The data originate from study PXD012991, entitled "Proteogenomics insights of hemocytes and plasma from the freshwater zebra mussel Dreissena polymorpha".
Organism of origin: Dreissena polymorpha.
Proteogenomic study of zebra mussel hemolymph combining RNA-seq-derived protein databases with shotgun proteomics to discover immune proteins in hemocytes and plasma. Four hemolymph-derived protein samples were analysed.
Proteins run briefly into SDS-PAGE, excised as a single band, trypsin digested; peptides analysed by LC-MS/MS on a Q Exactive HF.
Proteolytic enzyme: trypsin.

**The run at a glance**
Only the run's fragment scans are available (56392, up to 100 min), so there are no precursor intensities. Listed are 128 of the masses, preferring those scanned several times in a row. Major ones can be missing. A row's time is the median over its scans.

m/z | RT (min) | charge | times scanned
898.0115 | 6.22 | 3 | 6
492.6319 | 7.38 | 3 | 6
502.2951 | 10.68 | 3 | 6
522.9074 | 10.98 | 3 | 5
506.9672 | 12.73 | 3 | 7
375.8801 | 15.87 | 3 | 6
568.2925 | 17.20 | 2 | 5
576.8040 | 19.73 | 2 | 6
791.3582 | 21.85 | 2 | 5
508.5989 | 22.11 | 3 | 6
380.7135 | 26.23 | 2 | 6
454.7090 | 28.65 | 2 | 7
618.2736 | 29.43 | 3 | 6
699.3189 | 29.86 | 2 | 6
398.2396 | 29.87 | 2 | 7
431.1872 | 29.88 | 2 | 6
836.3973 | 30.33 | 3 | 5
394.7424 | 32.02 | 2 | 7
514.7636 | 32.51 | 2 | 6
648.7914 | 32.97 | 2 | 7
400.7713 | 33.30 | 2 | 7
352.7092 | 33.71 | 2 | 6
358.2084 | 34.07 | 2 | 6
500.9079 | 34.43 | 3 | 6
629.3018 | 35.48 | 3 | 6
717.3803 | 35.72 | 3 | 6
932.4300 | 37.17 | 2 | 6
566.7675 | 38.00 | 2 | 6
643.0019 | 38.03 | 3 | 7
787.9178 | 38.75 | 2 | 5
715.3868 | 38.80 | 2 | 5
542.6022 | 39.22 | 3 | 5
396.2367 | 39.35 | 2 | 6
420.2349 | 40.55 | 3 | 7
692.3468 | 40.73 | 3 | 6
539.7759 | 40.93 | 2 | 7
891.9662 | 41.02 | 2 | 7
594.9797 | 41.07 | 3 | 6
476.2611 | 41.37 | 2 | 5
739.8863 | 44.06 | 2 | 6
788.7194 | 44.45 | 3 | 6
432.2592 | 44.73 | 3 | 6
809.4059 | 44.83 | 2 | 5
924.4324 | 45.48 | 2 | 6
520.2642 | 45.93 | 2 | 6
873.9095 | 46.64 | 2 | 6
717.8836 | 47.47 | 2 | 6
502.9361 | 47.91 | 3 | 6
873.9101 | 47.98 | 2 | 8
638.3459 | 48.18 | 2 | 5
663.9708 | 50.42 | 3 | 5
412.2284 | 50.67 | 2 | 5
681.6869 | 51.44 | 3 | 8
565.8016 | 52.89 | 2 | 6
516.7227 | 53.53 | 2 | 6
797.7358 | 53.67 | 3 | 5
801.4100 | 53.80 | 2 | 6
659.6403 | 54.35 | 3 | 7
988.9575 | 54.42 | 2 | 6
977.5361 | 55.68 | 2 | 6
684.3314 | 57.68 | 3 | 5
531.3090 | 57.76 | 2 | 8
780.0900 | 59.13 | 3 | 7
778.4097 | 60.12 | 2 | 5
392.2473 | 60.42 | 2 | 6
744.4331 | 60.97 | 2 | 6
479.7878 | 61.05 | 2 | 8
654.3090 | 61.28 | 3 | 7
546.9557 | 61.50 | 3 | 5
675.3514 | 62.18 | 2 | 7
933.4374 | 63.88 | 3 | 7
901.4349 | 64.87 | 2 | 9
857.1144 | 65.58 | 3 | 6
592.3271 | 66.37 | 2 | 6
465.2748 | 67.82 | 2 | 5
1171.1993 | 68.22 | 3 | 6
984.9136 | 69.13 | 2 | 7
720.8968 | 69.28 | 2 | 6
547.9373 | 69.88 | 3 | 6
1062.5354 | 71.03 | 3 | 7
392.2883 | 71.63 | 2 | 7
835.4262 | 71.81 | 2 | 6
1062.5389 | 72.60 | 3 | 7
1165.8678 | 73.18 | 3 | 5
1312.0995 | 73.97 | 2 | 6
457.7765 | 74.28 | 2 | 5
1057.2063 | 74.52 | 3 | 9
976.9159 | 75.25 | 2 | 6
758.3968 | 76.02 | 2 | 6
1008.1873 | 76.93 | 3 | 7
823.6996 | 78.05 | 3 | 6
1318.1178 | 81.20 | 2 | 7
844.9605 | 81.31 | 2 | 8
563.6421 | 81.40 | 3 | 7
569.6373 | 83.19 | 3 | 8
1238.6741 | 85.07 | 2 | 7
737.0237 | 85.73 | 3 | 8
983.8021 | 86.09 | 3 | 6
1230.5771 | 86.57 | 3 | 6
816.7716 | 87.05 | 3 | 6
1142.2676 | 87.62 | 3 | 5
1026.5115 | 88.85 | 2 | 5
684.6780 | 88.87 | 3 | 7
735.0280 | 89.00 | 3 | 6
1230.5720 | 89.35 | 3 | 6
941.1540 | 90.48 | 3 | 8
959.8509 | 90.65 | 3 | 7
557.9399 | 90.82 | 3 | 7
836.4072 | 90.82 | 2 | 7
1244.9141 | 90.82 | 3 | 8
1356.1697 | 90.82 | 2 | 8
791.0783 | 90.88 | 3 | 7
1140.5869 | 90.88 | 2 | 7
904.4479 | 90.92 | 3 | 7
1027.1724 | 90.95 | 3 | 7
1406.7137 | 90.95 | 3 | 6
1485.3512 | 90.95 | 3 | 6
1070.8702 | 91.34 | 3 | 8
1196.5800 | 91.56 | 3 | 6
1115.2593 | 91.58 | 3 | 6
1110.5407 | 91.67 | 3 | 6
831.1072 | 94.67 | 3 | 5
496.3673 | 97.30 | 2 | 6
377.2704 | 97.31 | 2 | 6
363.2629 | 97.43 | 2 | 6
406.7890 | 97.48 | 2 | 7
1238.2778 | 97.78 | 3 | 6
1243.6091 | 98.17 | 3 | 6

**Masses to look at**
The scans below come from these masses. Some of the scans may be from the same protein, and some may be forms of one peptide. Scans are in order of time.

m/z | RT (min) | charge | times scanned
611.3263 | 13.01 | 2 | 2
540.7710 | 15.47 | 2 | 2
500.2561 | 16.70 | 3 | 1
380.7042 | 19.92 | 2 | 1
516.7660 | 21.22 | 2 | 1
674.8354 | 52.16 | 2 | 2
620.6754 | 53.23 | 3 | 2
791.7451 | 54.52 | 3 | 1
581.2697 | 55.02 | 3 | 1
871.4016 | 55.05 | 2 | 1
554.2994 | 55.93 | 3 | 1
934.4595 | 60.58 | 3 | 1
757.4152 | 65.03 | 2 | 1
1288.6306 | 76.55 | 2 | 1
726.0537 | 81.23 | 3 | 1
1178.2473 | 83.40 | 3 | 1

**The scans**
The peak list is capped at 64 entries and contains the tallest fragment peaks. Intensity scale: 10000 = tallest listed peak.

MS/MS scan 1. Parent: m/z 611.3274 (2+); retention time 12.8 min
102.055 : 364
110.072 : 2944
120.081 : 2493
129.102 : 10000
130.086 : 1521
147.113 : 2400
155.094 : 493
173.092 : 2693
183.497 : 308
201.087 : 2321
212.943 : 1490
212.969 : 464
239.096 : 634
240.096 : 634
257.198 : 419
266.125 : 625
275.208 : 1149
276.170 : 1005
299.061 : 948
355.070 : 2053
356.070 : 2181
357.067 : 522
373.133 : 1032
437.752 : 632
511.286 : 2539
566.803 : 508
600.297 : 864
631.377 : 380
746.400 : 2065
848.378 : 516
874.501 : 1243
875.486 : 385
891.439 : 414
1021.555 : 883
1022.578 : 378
Ions assigned: 102.055 [E immonium], 120.081 [F immonium], 129.102 [y1-H2O], 130.086 [y1-NH3], 147.113 [y1], 173.092 [a2], 201.087 [b2], 257.198 [y2-H2O], 275.208 [y2], 276.170 [int FK], 373.133 [int DEQ], 437.752 [y7++], 511.286 [y8++], 566.803 [y9-H2O++], 631.377 [y5], 746.400 [y6], 848.378 [b7], 874.501 [y7], 1021.555 [y8]
Hits:
#1 AEFKDEQVKK | very high, 99%

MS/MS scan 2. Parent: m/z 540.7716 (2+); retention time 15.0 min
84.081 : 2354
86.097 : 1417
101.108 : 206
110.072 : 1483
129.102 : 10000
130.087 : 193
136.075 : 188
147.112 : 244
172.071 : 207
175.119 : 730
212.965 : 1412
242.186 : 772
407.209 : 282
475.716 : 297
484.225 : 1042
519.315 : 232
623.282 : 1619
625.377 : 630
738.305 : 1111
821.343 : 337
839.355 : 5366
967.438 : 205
Ions assigned: 84.081 [K-NH3 immonium], 86.097 [L/I immonium], 101.108 [K immonium], 175.119 [y1], 242.186 [b2], 407.209 [y3], 475.716 [y8-NH3++], 484.225 [y8++], 623.282 [y5], 738.305 [y6], 821.343 [y7-H2O], 839.355 [y7], 967.438 [y8]
Hits:
#1 IKTDSEMTR | very high, 98%

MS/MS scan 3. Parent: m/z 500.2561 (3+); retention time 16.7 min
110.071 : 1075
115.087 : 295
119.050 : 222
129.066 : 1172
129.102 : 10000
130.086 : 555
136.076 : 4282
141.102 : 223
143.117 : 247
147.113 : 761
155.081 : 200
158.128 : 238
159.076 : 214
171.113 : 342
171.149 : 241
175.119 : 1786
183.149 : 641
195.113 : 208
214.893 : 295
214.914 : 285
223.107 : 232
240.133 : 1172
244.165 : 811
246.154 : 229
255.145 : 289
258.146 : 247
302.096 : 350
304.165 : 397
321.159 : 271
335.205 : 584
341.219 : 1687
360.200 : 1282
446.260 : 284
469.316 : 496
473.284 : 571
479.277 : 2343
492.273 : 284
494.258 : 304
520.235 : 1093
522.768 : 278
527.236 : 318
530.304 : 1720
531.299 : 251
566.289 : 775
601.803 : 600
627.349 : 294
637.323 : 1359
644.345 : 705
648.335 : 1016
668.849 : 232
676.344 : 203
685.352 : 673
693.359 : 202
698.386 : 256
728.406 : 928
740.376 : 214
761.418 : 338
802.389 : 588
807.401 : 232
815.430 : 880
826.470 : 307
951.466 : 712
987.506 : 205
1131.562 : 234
Ions assigned: 129.066 [b2], 129.102 [y1-H2O], 130.086 [y1-NH3], 147.113 [y1], 171.113 [y3++], 244.165 [y2], 341.219 [y3], 469.316 [y4], 648.335 [y12-NH3++], 676.344 [y13-H2O++], 685.352 [y13++], 698.386 [y7], 826.470 [y8]
Hits:
#1 GAGDEIEKGGDKPPK via the M+1 peak | very high, 99%

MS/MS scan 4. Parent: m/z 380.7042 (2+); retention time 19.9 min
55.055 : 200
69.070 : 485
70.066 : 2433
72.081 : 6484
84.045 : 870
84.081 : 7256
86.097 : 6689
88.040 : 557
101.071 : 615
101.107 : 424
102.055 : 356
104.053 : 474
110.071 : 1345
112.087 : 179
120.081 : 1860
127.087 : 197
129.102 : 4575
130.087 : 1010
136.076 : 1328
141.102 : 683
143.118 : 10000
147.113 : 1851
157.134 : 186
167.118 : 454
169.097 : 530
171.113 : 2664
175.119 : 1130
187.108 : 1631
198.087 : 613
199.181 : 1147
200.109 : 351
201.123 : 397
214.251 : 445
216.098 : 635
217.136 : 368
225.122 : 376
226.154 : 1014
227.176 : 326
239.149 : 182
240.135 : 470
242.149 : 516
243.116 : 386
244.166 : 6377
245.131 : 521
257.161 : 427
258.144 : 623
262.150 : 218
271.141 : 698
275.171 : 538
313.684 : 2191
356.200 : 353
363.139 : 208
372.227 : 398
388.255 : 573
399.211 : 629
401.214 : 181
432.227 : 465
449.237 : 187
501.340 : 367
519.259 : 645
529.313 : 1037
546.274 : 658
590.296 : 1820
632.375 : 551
Ions assigned: 70.066 [P immonium], 72.081 [V immonium], 84.081 [K-NH3 immonium], 101.107 [K immonium], 104.053 [M immonium], 129.102 [y1-H2O], 130.087 [y1-NH3], 143.118 [a2], 147.113 [y1], 171.113 [b2], 198.087 [int ASG-H2O], 216.098 [int ASG], 226.154 [y2-H2O], 240.135 [int VAS-H2O], 242.149 [b3], 244.166 [y2], 258.144 [int VAS], 432.227 [y4], 519.259 [y5], 590.296 [y6]
Hits:
#1 AVASGMPK | very high, 98%

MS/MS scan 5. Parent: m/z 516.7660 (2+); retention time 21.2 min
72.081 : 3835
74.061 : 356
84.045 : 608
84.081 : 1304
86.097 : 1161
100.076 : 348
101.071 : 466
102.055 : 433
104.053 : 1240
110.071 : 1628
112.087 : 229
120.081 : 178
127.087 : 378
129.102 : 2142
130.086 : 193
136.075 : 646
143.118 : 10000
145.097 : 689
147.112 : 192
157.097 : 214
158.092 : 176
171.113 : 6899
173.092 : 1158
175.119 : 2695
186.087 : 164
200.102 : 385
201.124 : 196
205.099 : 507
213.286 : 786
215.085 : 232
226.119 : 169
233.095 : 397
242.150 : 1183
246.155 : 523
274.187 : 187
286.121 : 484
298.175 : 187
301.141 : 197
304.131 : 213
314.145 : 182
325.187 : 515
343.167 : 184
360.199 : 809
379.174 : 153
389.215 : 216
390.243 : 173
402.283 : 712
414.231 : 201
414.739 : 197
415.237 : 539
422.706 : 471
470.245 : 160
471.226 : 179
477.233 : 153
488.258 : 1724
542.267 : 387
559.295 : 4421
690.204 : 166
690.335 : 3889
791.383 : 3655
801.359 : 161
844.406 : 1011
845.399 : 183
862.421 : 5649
Ions assigned: 72.081 [V immonium], 74.061 [T immonium], 84.045 [Q-NH3 immonium], 101.071 [Q immonium], 104.053 [M immonium], 112.087 [R-NH3 immonium], 143.118 [a2], 145.097 [int AT-CO], 158.092 [y1-NH3], 171.113 [b2], 173.092 [int AT], 175.119 [y1], 186.087 [int NA], 200.102 [int AQ], 205.099 [int TM-CO], 215.085 [int TM-H2O], 233.095 [int TM], 242.150 [b3], 246.155 [y2], 286.121 [int ATM-H2O], 304.131 [int ATM], 314.145 [int AQN], 325.187 [b4-H2O], 360.199 [y3], 422.706 [y8-H2O++], 470.245 [y4-H2O], 488.258 [y4], 542.267 [y5-NH3], 559.295 [y5], 690.335 [y6], 791.383 [y7], 844.406 [y8-H2O], 845.399 [y8-NH3], 862.421 [y8]
Hits:
#1 AVATMAQNAR | very high, 99%

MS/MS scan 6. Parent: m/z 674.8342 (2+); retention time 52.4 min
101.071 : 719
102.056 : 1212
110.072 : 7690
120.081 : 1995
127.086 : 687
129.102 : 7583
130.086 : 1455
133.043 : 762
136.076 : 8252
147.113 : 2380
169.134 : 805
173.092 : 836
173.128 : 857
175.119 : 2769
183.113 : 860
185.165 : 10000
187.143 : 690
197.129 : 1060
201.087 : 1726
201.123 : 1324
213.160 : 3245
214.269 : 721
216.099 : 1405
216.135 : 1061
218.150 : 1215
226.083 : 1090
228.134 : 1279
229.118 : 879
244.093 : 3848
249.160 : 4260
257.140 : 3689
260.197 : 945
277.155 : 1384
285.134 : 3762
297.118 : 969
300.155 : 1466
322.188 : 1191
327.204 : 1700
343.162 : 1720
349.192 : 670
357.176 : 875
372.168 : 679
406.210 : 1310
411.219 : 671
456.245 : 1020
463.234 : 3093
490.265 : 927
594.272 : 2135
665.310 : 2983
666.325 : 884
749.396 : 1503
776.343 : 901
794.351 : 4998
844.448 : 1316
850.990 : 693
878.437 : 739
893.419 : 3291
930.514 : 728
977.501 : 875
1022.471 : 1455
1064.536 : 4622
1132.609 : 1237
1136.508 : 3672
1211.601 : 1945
Ions assigned: 102.056 [E immonium], 129.102 [y1-H2O], 130.086 [y1-NH3], 147.113 [y1], 185.165 [a2], 201.123 [y2-NH3], 213.160 [b2], 218.150 [y2], 300.155 [int VEA], 327.204 [b3], 343.162 [int NEV], 349.192 [y3], 357.176 [int INE], 406.210 [y4], 456.245 [b4], 463.234 [y5], 594.272 [y6], 665.310 [y7], 666.325 [precursor-NH3++], 776.343 [y8-H2O], 794.351 [y8], 893.419 [y9], 1022.471 [y10], 1136.508 [y11]
Hits:
#1 VINEVEAMGGMAK | very high, 99%
Further peaks fit a co-eluting peptide: HFSVEGQLEFR (2+, m/z 674.84): 175.119 [y1], 285.134 [b2], 322.188 [y2], 372.168 [b3], 749.396 [y6], 878.437 [y7], 977.501 [y8], 1064.536 [y9], 1211.601 [y10]

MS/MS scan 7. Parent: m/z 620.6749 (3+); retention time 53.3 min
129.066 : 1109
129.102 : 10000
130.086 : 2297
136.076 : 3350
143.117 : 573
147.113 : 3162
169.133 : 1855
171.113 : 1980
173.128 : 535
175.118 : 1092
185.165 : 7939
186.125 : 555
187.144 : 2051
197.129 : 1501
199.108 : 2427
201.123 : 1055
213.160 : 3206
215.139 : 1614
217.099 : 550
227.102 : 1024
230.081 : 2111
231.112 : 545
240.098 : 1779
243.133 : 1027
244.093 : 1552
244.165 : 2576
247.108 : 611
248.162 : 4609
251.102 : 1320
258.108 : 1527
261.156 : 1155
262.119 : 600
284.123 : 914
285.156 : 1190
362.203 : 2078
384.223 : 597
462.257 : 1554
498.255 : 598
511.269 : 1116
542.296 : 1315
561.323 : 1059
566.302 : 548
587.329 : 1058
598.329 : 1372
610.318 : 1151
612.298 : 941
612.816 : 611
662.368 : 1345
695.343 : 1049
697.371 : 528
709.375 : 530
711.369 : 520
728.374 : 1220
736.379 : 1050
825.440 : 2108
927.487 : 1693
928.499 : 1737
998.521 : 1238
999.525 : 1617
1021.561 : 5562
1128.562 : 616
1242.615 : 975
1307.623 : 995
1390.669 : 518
Ions assigned: 129.102 [y1-H2O], 130.086 [y1-NH3], 136.076 [Y immonium], 147.113 [y1], 171.113 [a2], 199.108 [b2], 248.162 [y2], 284.123 [int PEG], 285.156 [int GIN], 384.223 [int GINV], 462.257 [y4], 498.255 [b5], 561.323 [y5], 610.318 [int PEGINV], 612.298 [b6], 662.368 [y6], 711.369 [b7], 825.440 [y7], 1021.561 [y9]
Hits:
#1 TPEGINVKPVYTVVDTK | very high, 99%
Further peaks fit a co-eluting peptide: VLEQFNEASLEHVTNK (3+, m/z 619.99): 213.160 [b2], 261.156 [y2], 362.203 [y3], 598.329 [y5], 927.487 [y8], 998.521 [y9]

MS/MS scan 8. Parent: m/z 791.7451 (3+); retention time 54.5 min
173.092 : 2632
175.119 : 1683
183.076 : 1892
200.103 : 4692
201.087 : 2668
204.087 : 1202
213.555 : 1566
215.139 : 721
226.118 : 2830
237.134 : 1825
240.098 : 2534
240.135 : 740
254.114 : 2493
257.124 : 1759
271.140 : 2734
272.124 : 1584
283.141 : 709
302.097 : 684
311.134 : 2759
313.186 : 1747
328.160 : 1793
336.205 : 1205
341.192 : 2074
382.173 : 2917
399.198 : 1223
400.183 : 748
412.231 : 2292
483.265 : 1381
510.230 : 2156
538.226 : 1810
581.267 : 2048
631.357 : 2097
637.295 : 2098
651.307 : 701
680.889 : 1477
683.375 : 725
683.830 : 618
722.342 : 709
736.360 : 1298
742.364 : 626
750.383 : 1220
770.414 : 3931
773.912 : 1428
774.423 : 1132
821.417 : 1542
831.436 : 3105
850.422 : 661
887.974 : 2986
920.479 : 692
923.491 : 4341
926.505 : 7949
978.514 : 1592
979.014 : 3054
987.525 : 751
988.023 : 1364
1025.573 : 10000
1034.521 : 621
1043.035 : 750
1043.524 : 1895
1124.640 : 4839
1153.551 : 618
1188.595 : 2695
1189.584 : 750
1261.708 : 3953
Ions assigned: 173.092 [a2], 183.076 [b2-H2O], 200.103 [int AQ], 201.087 [b2], 237.134 [int VH], 254.114 [b3-H2O], 257.124 [int QQ], 271.140 [int AAQ], 272.124 [b3], 302.097 [int DAD], 313.186 [int QAI], 328.160 [int AQQ], 336.205 [int VHV], 341.192 [y3], 382.173 [b4-H2O], 399.198 [int AAQQ], 400.183 [b4], 412.231 [y4], 483.265 [y5], 510.230 [b5-H2O], 581.267 [b6-H2O], 631.357 [y13++], 680.889 [y14++], 683.375 [y7], 770.414 [y8], 773.912 [y16++], 831.436 [y17++], 887.974 [y18++], 923.491 [y19++], 926.505 [y10], 978.514 [y20-H2O++], 979.014 [y20-NH3++], 987.525 [y20++], 988.023 [y20++ isotope], 1025.573 [y11], 1043.035 [y21-NH3++], 1124.640 [y12], 1261.708 [y13]
Hits:
#1 EAAQQAIDADVHVVGVSSLAAGHK | very high, 99%

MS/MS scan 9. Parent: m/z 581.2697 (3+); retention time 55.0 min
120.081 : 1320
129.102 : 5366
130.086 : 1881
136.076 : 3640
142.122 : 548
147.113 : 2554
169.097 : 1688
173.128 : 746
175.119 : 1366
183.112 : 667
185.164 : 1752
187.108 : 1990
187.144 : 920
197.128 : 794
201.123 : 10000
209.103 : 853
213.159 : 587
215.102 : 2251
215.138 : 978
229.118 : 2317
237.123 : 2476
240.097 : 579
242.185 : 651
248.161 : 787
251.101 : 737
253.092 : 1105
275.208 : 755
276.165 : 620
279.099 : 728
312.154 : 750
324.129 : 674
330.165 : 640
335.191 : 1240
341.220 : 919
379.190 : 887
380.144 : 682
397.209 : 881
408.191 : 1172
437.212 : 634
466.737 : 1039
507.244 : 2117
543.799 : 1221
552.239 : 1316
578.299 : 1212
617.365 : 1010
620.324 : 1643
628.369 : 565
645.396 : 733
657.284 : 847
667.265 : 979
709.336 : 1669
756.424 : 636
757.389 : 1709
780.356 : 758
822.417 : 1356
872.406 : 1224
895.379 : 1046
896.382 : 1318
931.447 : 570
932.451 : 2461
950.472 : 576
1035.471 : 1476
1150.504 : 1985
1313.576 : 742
Ions assigned: 129.102 [y1-H2O], 130.086 [y1-NH3], 136.076 [Y immonium], 147.113 [y1], 187.108 [a2], 215.102 [b2], 248.161 [y2], 312.154 [int DLT-H2O], 330.165 [int DLT], 335.191 [y3], 379.190 [y7++], 380.144 [int TYD], 507.244 [y5], 620.324 [y6], 657.284 [y11++], 757.389 [y7], 872.406 [y8], 1035.471 [y9], 1150.504 [y10], 1313.576 [y11]
Hits:
#1 VDLTYDYDHLGDSTK | very high, 99%
Further peaks fit a co-eluting peptide: DLAHDLDDAQQELKK (3+, m/z 580.29): 229.118 [b2], 275.208 [y2], 437.212 [b4], 552.239 [b5], 645.396 [y5], 780.356 [b7], 895.379 [b8]

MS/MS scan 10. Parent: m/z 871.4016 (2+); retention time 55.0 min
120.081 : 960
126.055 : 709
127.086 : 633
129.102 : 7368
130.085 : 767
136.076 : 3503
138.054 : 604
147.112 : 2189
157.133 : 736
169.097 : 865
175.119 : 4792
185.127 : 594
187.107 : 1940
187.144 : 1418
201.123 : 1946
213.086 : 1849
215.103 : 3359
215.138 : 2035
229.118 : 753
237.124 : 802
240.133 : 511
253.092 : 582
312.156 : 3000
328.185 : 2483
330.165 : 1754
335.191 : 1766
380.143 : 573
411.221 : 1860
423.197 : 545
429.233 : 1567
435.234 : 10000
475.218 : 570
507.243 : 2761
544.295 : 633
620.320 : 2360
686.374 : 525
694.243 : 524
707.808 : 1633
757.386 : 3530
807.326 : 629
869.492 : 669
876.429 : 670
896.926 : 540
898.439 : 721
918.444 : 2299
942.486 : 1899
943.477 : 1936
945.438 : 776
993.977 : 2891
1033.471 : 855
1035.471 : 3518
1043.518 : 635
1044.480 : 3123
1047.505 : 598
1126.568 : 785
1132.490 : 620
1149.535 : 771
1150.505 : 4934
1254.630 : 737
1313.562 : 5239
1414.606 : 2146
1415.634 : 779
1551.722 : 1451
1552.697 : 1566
The same neutral mass as scan 9, at another charge and at about the same time. Recurring here: scan 9's y1, y3, y5, y6, y7, y9, y10 and y11.
Ions assigned: 129.102 [y1-H2O], 130.085 [y1-NH3], 136.076 [Y immonium], 147.112 [y1], 187.107 [a2], 215.103 [b2], 312.156 [int DLT-H2O], 328.185 [b3], 330.165 [int DLT], 335.191 [y3], 380.143 [int TYD], 411.221 [b4-H2O], 423.197 [int DHLG], 429.233 [b4], 507.243 [y5], 620.320 [y6], 707.808 [y12++], 757.386 [y7], 1035.471 [y9], 1132.490 [y10-H2O], 1150.505 [y10], 1313.562 [y11], 1414.606 [y12]
Hits:
#1 VDLTYDYDHLGDSTK | very high, 99%

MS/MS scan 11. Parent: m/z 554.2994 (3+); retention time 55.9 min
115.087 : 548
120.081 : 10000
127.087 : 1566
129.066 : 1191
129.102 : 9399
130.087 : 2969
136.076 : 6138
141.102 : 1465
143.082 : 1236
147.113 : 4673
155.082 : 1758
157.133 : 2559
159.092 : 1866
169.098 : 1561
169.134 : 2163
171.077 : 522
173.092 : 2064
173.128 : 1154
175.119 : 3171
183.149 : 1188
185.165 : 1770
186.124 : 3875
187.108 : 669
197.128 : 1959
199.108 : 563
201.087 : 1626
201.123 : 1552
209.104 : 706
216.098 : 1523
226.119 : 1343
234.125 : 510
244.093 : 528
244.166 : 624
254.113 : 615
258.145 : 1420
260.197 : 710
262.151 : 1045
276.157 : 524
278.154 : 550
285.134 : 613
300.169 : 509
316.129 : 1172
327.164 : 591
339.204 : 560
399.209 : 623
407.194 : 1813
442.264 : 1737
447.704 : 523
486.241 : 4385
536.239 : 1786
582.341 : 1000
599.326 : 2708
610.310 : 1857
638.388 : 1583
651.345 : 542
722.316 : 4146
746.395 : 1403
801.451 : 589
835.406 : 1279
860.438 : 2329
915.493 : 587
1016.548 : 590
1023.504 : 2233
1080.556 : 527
Ions assigned: 120.081 [F immonium], 136.076 [Y immonium], 175.119 [y1], 262.151 [y2], 300.169 [y5++], 399.209 [y3], 442.264 [b4], 486.241 [y4], 599.326 [y5], 610.310 [y10++], 638.388 [b6], 746.395 [y6], 801.451 [b7], 860.438 [y7], 915.493 [b8], 1023.504 [y8]
Hits:
#1 KVDVPVYNFLSHSR | very high, 99%

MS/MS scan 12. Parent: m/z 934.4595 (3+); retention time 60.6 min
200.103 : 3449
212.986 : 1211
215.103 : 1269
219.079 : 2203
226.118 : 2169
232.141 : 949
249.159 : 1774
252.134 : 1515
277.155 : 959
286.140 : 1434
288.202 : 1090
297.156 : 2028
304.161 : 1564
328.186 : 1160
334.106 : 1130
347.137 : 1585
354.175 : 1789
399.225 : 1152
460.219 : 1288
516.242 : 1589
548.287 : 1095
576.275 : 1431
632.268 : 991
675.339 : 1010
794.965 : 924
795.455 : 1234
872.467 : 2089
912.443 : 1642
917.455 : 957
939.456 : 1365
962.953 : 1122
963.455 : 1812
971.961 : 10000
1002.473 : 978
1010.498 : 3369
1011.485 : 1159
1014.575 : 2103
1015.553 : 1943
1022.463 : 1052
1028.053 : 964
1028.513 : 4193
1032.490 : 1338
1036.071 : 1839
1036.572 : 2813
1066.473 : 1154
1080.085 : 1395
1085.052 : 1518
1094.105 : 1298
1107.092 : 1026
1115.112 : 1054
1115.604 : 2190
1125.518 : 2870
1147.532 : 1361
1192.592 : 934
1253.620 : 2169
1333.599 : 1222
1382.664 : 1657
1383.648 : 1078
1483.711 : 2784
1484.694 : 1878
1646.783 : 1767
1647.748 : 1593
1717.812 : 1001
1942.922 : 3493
Ions assigned: 200.103 [b3], 215.103 [int DV], 219.079 [int AM[Oxidation]], 226.118 [int PGA], 232.141 [y2], 286.140 [int ADV], 297.156 [int PGAA], 328.186 [int DVI], 334.106 [int M[Oxidation]AD], 347.137 [b4], 399.225 [int ADVI], 460.219 [int PGAAY], 576.275 [y5], 632.268 [b7], 675.339 [y6], 939.456 [y8], 962.953 [y18-H2O++], 963.455 [y18-NH3++], 971.961 [y18++], 1010.498 [y9], 1028.513 [y19++], 1085.052 [y20++], 1125.518 [y10], 1253.620 [y11], 1382.664 [y12], 1483.711 [y13], 1646.783 [y14], 1717.812 [y15], 1942.922 [y18]
Hits:
#1 GAAM[Oxidation]ADVILPGAAYTEKDATYVNTEGR via the M+1 peak | very high, 99%

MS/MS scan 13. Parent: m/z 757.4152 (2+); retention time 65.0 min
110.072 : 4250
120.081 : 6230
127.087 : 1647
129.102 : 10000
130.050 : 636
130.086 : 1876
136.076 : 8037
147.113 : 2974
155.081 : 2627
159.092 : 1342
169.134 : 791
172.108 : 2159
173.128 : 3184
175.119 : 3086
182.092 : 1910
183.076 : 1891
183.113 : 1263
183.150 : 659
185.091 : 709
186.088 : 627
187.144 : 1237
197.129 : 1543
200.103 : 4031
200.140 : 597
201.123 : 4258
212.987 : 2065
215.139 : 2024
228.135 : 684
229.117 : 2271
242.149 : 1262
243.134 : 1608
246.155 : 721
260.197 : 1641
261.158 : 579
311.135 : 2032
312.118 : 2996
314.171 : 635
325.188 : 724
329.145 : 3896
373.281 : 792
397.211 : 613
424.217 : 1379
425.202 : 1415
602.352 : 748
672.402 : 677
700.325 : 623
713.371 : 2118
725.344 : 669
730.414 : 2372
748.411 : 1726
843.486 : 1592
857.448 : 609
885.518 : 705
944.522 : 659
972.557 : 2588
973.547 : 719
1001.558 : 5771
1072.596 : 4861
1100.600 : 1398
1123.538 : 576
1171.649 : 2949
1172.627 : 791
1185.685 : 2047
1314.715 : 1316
Ions assigned: 129.102 [y1-H2O], 130.086 [y1-NH3], 147.113 [y1], 172.108 [a2], 182.092 [b2-H2O], 183.076 [b2-NH3], 200.103 [b2], 242.149 [int LAG], 260.197 [y2], 311.135 [b3-H2O], 312.118 [b3-NH3], 314.171 [int AEL], 329.145 [b3], 373.281 [y3], 424.217 [b4-H2O], 425.202 [b4-NH3], 602.352 [y5], 713.371 [y6-NH3], 730.414 [y6], 748.411 [precursor-H2O++], 843.486 [y7], 1001.558 [y9], 1072.596 [y10], 1123.538 [b11-H2O], 1185.685 [y11], 1314.715 [y12]
Hits:
#1 QAELAGTIQNDILK | very high, 99%

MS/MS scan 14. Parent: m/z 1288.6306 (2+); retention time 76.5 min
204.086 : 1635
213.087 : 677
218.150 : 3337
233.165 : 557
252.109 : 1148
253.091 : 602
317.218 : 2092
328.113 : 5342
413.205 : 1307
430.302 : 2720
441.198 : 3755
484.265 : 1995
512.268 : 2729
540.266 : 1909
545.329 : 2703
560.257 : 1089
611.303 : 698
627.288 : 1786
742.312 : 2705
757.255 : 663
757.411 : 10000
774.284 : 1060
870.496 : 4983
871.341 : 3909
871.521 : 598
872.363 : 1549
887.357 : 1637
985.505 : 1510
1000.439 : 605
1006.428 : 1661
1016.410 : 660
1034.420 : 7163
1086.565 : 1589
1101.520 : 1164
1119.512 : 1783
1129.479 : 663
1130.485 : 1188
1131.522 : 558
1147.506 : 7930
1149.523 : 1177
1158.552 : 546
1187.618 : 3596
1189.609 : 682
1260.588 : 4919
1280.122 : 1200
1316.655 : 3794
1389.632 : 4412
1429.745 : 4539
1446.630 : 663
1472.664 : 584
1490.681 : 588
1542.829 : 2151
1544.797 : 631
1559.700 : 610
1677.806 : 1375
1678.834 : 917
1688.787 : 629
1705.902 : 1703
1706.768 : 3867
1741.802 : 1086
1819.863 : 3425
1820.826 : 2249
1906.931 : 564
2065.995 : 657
Ions assigned: 213.087 [int PD], 218.150 [y2], 233.165 [a2], 252.109 [int NH], 253.091 [int HD], 317.218 [y3], 328.113 [int PDD], 430.302 [y4], 441.198 [int DLPD], 484.265 [a4], 512.268 [b4], 540.266 [int PDDLV], 545.329 [y5], 611.303 [int PDDLVA], 627.288 [b5], 742.312 [b6], 757.411 [y7], 870.496 [y8], 1006.428 [a8], 1016.410 [b8-H2O], 1034.420 [b8], 1086.565 [y10], 1101.520 [y19++], 1119.512 [a9], 1130.485 [b9-NH3], 1147.506 [b9], 1158.552 [y20++], 1187.618 [y11], 1260.588 [b10], 1280.122 [precursor-NH3++], 1316.655 [y12], 1389.632 [b11], 1429.745 [y13], 1472.664 [b12-H2O], 1490.681 [b12], 1542.829 [y14], 1705.902 [y15], 1706.768 [b14]
Hits:
#1 FINHDDEYILETTDLPDDLVAK | very high, 99%

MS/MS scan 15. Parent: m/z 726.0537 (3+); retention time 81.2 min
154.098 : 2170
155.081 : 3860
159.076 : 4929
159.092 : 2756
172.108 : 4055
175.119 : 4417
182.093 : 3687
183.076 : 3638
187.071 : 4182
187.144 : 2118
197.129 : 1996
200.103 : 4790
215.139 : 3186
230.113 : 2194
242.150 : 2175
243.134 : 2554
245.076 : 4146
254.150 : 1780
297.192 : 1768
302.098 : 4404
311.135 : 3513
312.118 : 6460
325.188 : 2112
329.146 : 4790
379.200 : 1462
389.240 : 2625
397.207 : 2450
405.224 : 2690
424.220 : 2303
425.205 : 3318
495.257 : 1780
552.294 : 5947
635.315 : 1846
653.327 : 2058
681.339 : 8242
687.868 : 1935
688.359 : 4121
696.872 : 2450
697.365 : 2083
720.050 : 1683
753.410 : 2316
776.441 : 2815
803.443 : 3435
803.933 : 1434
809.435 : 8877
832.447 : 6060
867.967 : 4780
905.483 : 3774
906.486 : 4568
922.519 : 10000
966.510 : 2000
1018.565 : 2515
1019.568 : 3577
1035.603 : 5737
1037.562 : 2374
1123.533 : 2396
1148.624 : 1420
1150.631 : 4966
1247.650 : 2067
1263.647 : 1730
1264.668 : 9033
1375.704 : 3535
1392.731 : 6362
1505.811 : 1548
Compared with scan 13, this peptide measures about 662.32 Da heavier. Recurring here: scan 13's b2 and b3. Moved by the same mass: scan 13's y1 to 809.435 (y6 here), y2 to 922.519 (y7 here), y3 to 1035.603 (y8 here), y5 to 1264.668 (y10 here), y6 to 1392.731 (y11 here).
Ions assigned: 159.076 [int GT], 172.108 [a2], 175.119 [y1], 182.093 [b2-H2O], 183.076 [b2-NH3], 187.144 [int TI-CO], 197.129 [int TI-H2O], 200.103 [b2], 215.139 [int TI], 230.113 [int AGT], 242.150 [int IQ], 243.134 [int EL], 311.135 [b3-H2O], 312.118 [b3-NH3], 329.146 [b3], 405.224 [y3], 424.220 [b4-H2O], 425.205 [b4-NH3], 495.257 [b5-H2O], 552.294 [y4], 653.327 [b7-H2O], 681.339 [y5], 687.868 [y11-H2O++], 688.359 [y11-NH3++], 696.872 [y11++], 720.050 [precursor-H2O+++], 753.410 [y12++], 803.933 [y13++], 809.435 [y6], 832.447 [y14++], 867.967 [y15++], 905.483 [y7-NH3], 922.519 [y7], 1018.565 [y8-NH3], 1035.603 [y8], 1123.533 [b11-H2O], 1150.631 [y9], 1247.650 [y10-NH3], 1264.668 [y10], 1375.704 [y11-NH3], 1392.731 [y11], 1505.811 [y12]
Hits:
#1 QAELAGTIQNDILKEFMVR | very high, 99%

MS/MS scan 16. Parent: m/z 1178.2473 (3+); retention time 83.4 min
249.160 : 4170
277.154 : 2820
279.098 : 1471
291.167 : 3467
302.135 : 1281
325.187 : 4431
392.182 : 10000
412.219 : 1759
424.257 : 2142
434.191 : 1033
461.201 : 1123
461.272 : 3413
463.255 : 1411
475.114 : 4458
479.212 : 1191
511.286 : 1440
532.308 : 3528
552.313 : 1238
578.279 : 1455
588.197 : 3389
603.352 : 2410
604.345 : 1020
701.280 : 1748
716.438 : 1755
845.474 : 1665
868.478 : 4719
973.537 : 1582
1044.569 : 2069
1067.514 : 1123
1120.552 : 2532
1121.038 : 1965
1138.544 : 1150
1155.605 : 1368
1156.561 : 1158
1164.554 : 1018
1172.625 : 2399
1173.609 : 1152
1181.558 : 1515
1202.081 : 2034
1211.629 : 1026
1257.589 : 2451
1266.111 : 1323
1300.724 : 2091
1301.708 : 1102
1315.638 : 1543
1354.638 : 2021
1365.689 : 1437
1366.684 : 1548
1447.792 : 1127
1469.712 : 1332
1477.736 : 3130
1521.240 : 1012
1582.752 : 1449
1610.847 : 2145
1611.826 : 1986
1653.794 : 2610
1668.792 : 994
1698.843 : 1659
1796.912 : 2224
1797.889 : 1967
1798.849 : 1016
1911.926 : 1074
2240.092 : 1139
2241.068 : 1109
Ions assigned: 249.160 [a2], 277.154 [b2], 279.098 [int YD], 291.167 [y3], 302.135 [int DVS], 325.187 [int PNL], 392.182 [b3], 412.219 [int SPNL], 424.257 [int PNLV], 461.272 [y5], 532.308 [y6], 552.313 [int PNLVQ], 578.279 [b5], 603.352 [y7], 716.438 [y8], 845.474 [y9], 973.537 [y10], 1044.569 [y11], 1120.552 [y22++], 1155.605 [y12-NH3], 1172.625 [y12], 1202.081 [y23++], 1257.589 [y24-NH3++], 1266.111 [y24++], 1300.724 [y13], 1315.638 [y25++], 1447.792 [y14], 1477.736 [y28++], 1521.240 [y29++], 1610.847 [y15], 1796.912 [y17], 1911.926 [y18], 2240.092 [y22]
Hits:
#1 LYDVSPNLVQYGAAEDAN[Deamidated]YFKQAQELAAGISGK via the M+1 peak | high, 90%

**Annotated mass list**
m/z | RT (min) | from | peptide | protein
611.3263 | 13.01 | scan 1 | AEFKDEQVKK | Uncharacterized protein (A0A9D4FRV3)
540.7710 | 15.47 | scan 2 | IKTDSEMTR | NADH-ubiquinone oxidoreductase 75 kDa subunit, mitochondrial (A0A9D4IPI0)
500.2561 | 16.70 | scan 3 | GAGDEIEKGGDKPPK via the M+1 peak | Uncharacterized protein (A0A9D4FRV3)
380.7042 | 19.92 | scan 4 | AVASGMPK | methylmalonyl-CoA mutase (A0A9D4C2V9)
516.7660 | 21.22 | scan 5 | AVATMAQNAR | NADH-ubiquinone oxidoreductase 75 kDa subunit, mitochondrial (A0A9D4IPI0)
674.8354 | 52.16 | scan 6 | VINEVEAMGGMAK | methylmalonyl-CoA mutase (A0A9D4C2V9)
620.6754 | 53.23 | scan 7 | TPEGINVKPVYTVVDTK | methylmalonyl-CoA mutase (A0A9D4C2V9)
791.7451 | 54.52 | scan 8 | EAAQQAIDADVHVVGVSSLAAGHK | methylmalonyl-CoA mutase (A0A9D4C2V9)
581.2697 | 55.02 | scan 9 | VDLTYDYDHLGDSTK | NADH-ubiquinone oxidoreductase 75 kDa subunit, mitochondrial (A0A9D4IPI0)
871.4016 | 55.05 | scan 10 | VDLTYDYDHLGDSTK | NADH-ubiquinone oxidoreductase 75 kDa subunit, mitochondrial (A0A9D4IPI0)
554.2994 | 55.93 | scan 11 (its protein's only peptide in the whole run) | KVDVPVYNFLSHSR | Uridine kinase (A0A9D4IM47) (rests on one peptide)
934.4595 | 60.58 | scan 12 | GAAM[Oxidation]ADVILPGAAYTEKDATYVNTEGR via the M+1 peak | NADH-ubiquinone oxidoreductase 75 kDa subunit, mitochondrial (A0A9D4IPI0)
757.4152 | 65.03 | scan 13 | QAELAGTIQNDILK | methylmalonyl-CoA mutase (A0A9D4C2V9)
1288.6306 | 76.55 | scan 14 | FINHDDEYILETTDLPDDLVAK | Uncharacterized protein (A0A9D4FRV3)
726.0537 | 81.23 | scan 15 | QAELAGTIQNDILKEFMVR | methylmalonyl-CoA mutase (A0A9D4C2V9)
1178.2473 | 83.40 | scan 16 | LYDVSPNLVQYGAAEDAN[Deamidated]YFKQAQELAAGISGK via the M+1 peak | NADH-ubiquinone oxidoreductase 75 kDa subunit, mitochondrial (A0A9D4IPI0)

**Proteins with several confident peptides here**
- Scans 1, 3 and 14: 3 peptides of Uncharacterized protein (DPMN_131656, A0A9D4FRV3). These scans cover residues 19-33, 176-185 and 281-302 of its 321 residues.
- Scans 2, 5, 9, 10, 12 and 16: 5 peptides of NADH-ubiquinone oxidoreductase 75 kDa subunit, mitochondrial (DPMN_161257, A0A9D4IPI0). These scans cover residues 102-110, 440-454, 496-505, 580-606 and 650-682 of its 722 residues.
- Scans 4, 6, 7, 8, 13 and 15: 6 peptides of methylmalonyl-CoA mutase (DPMN_058799, A0A9D4C2V9). These scans cover residues 71-87, 218-236, 453-473 and 664-687 of its 759 residues.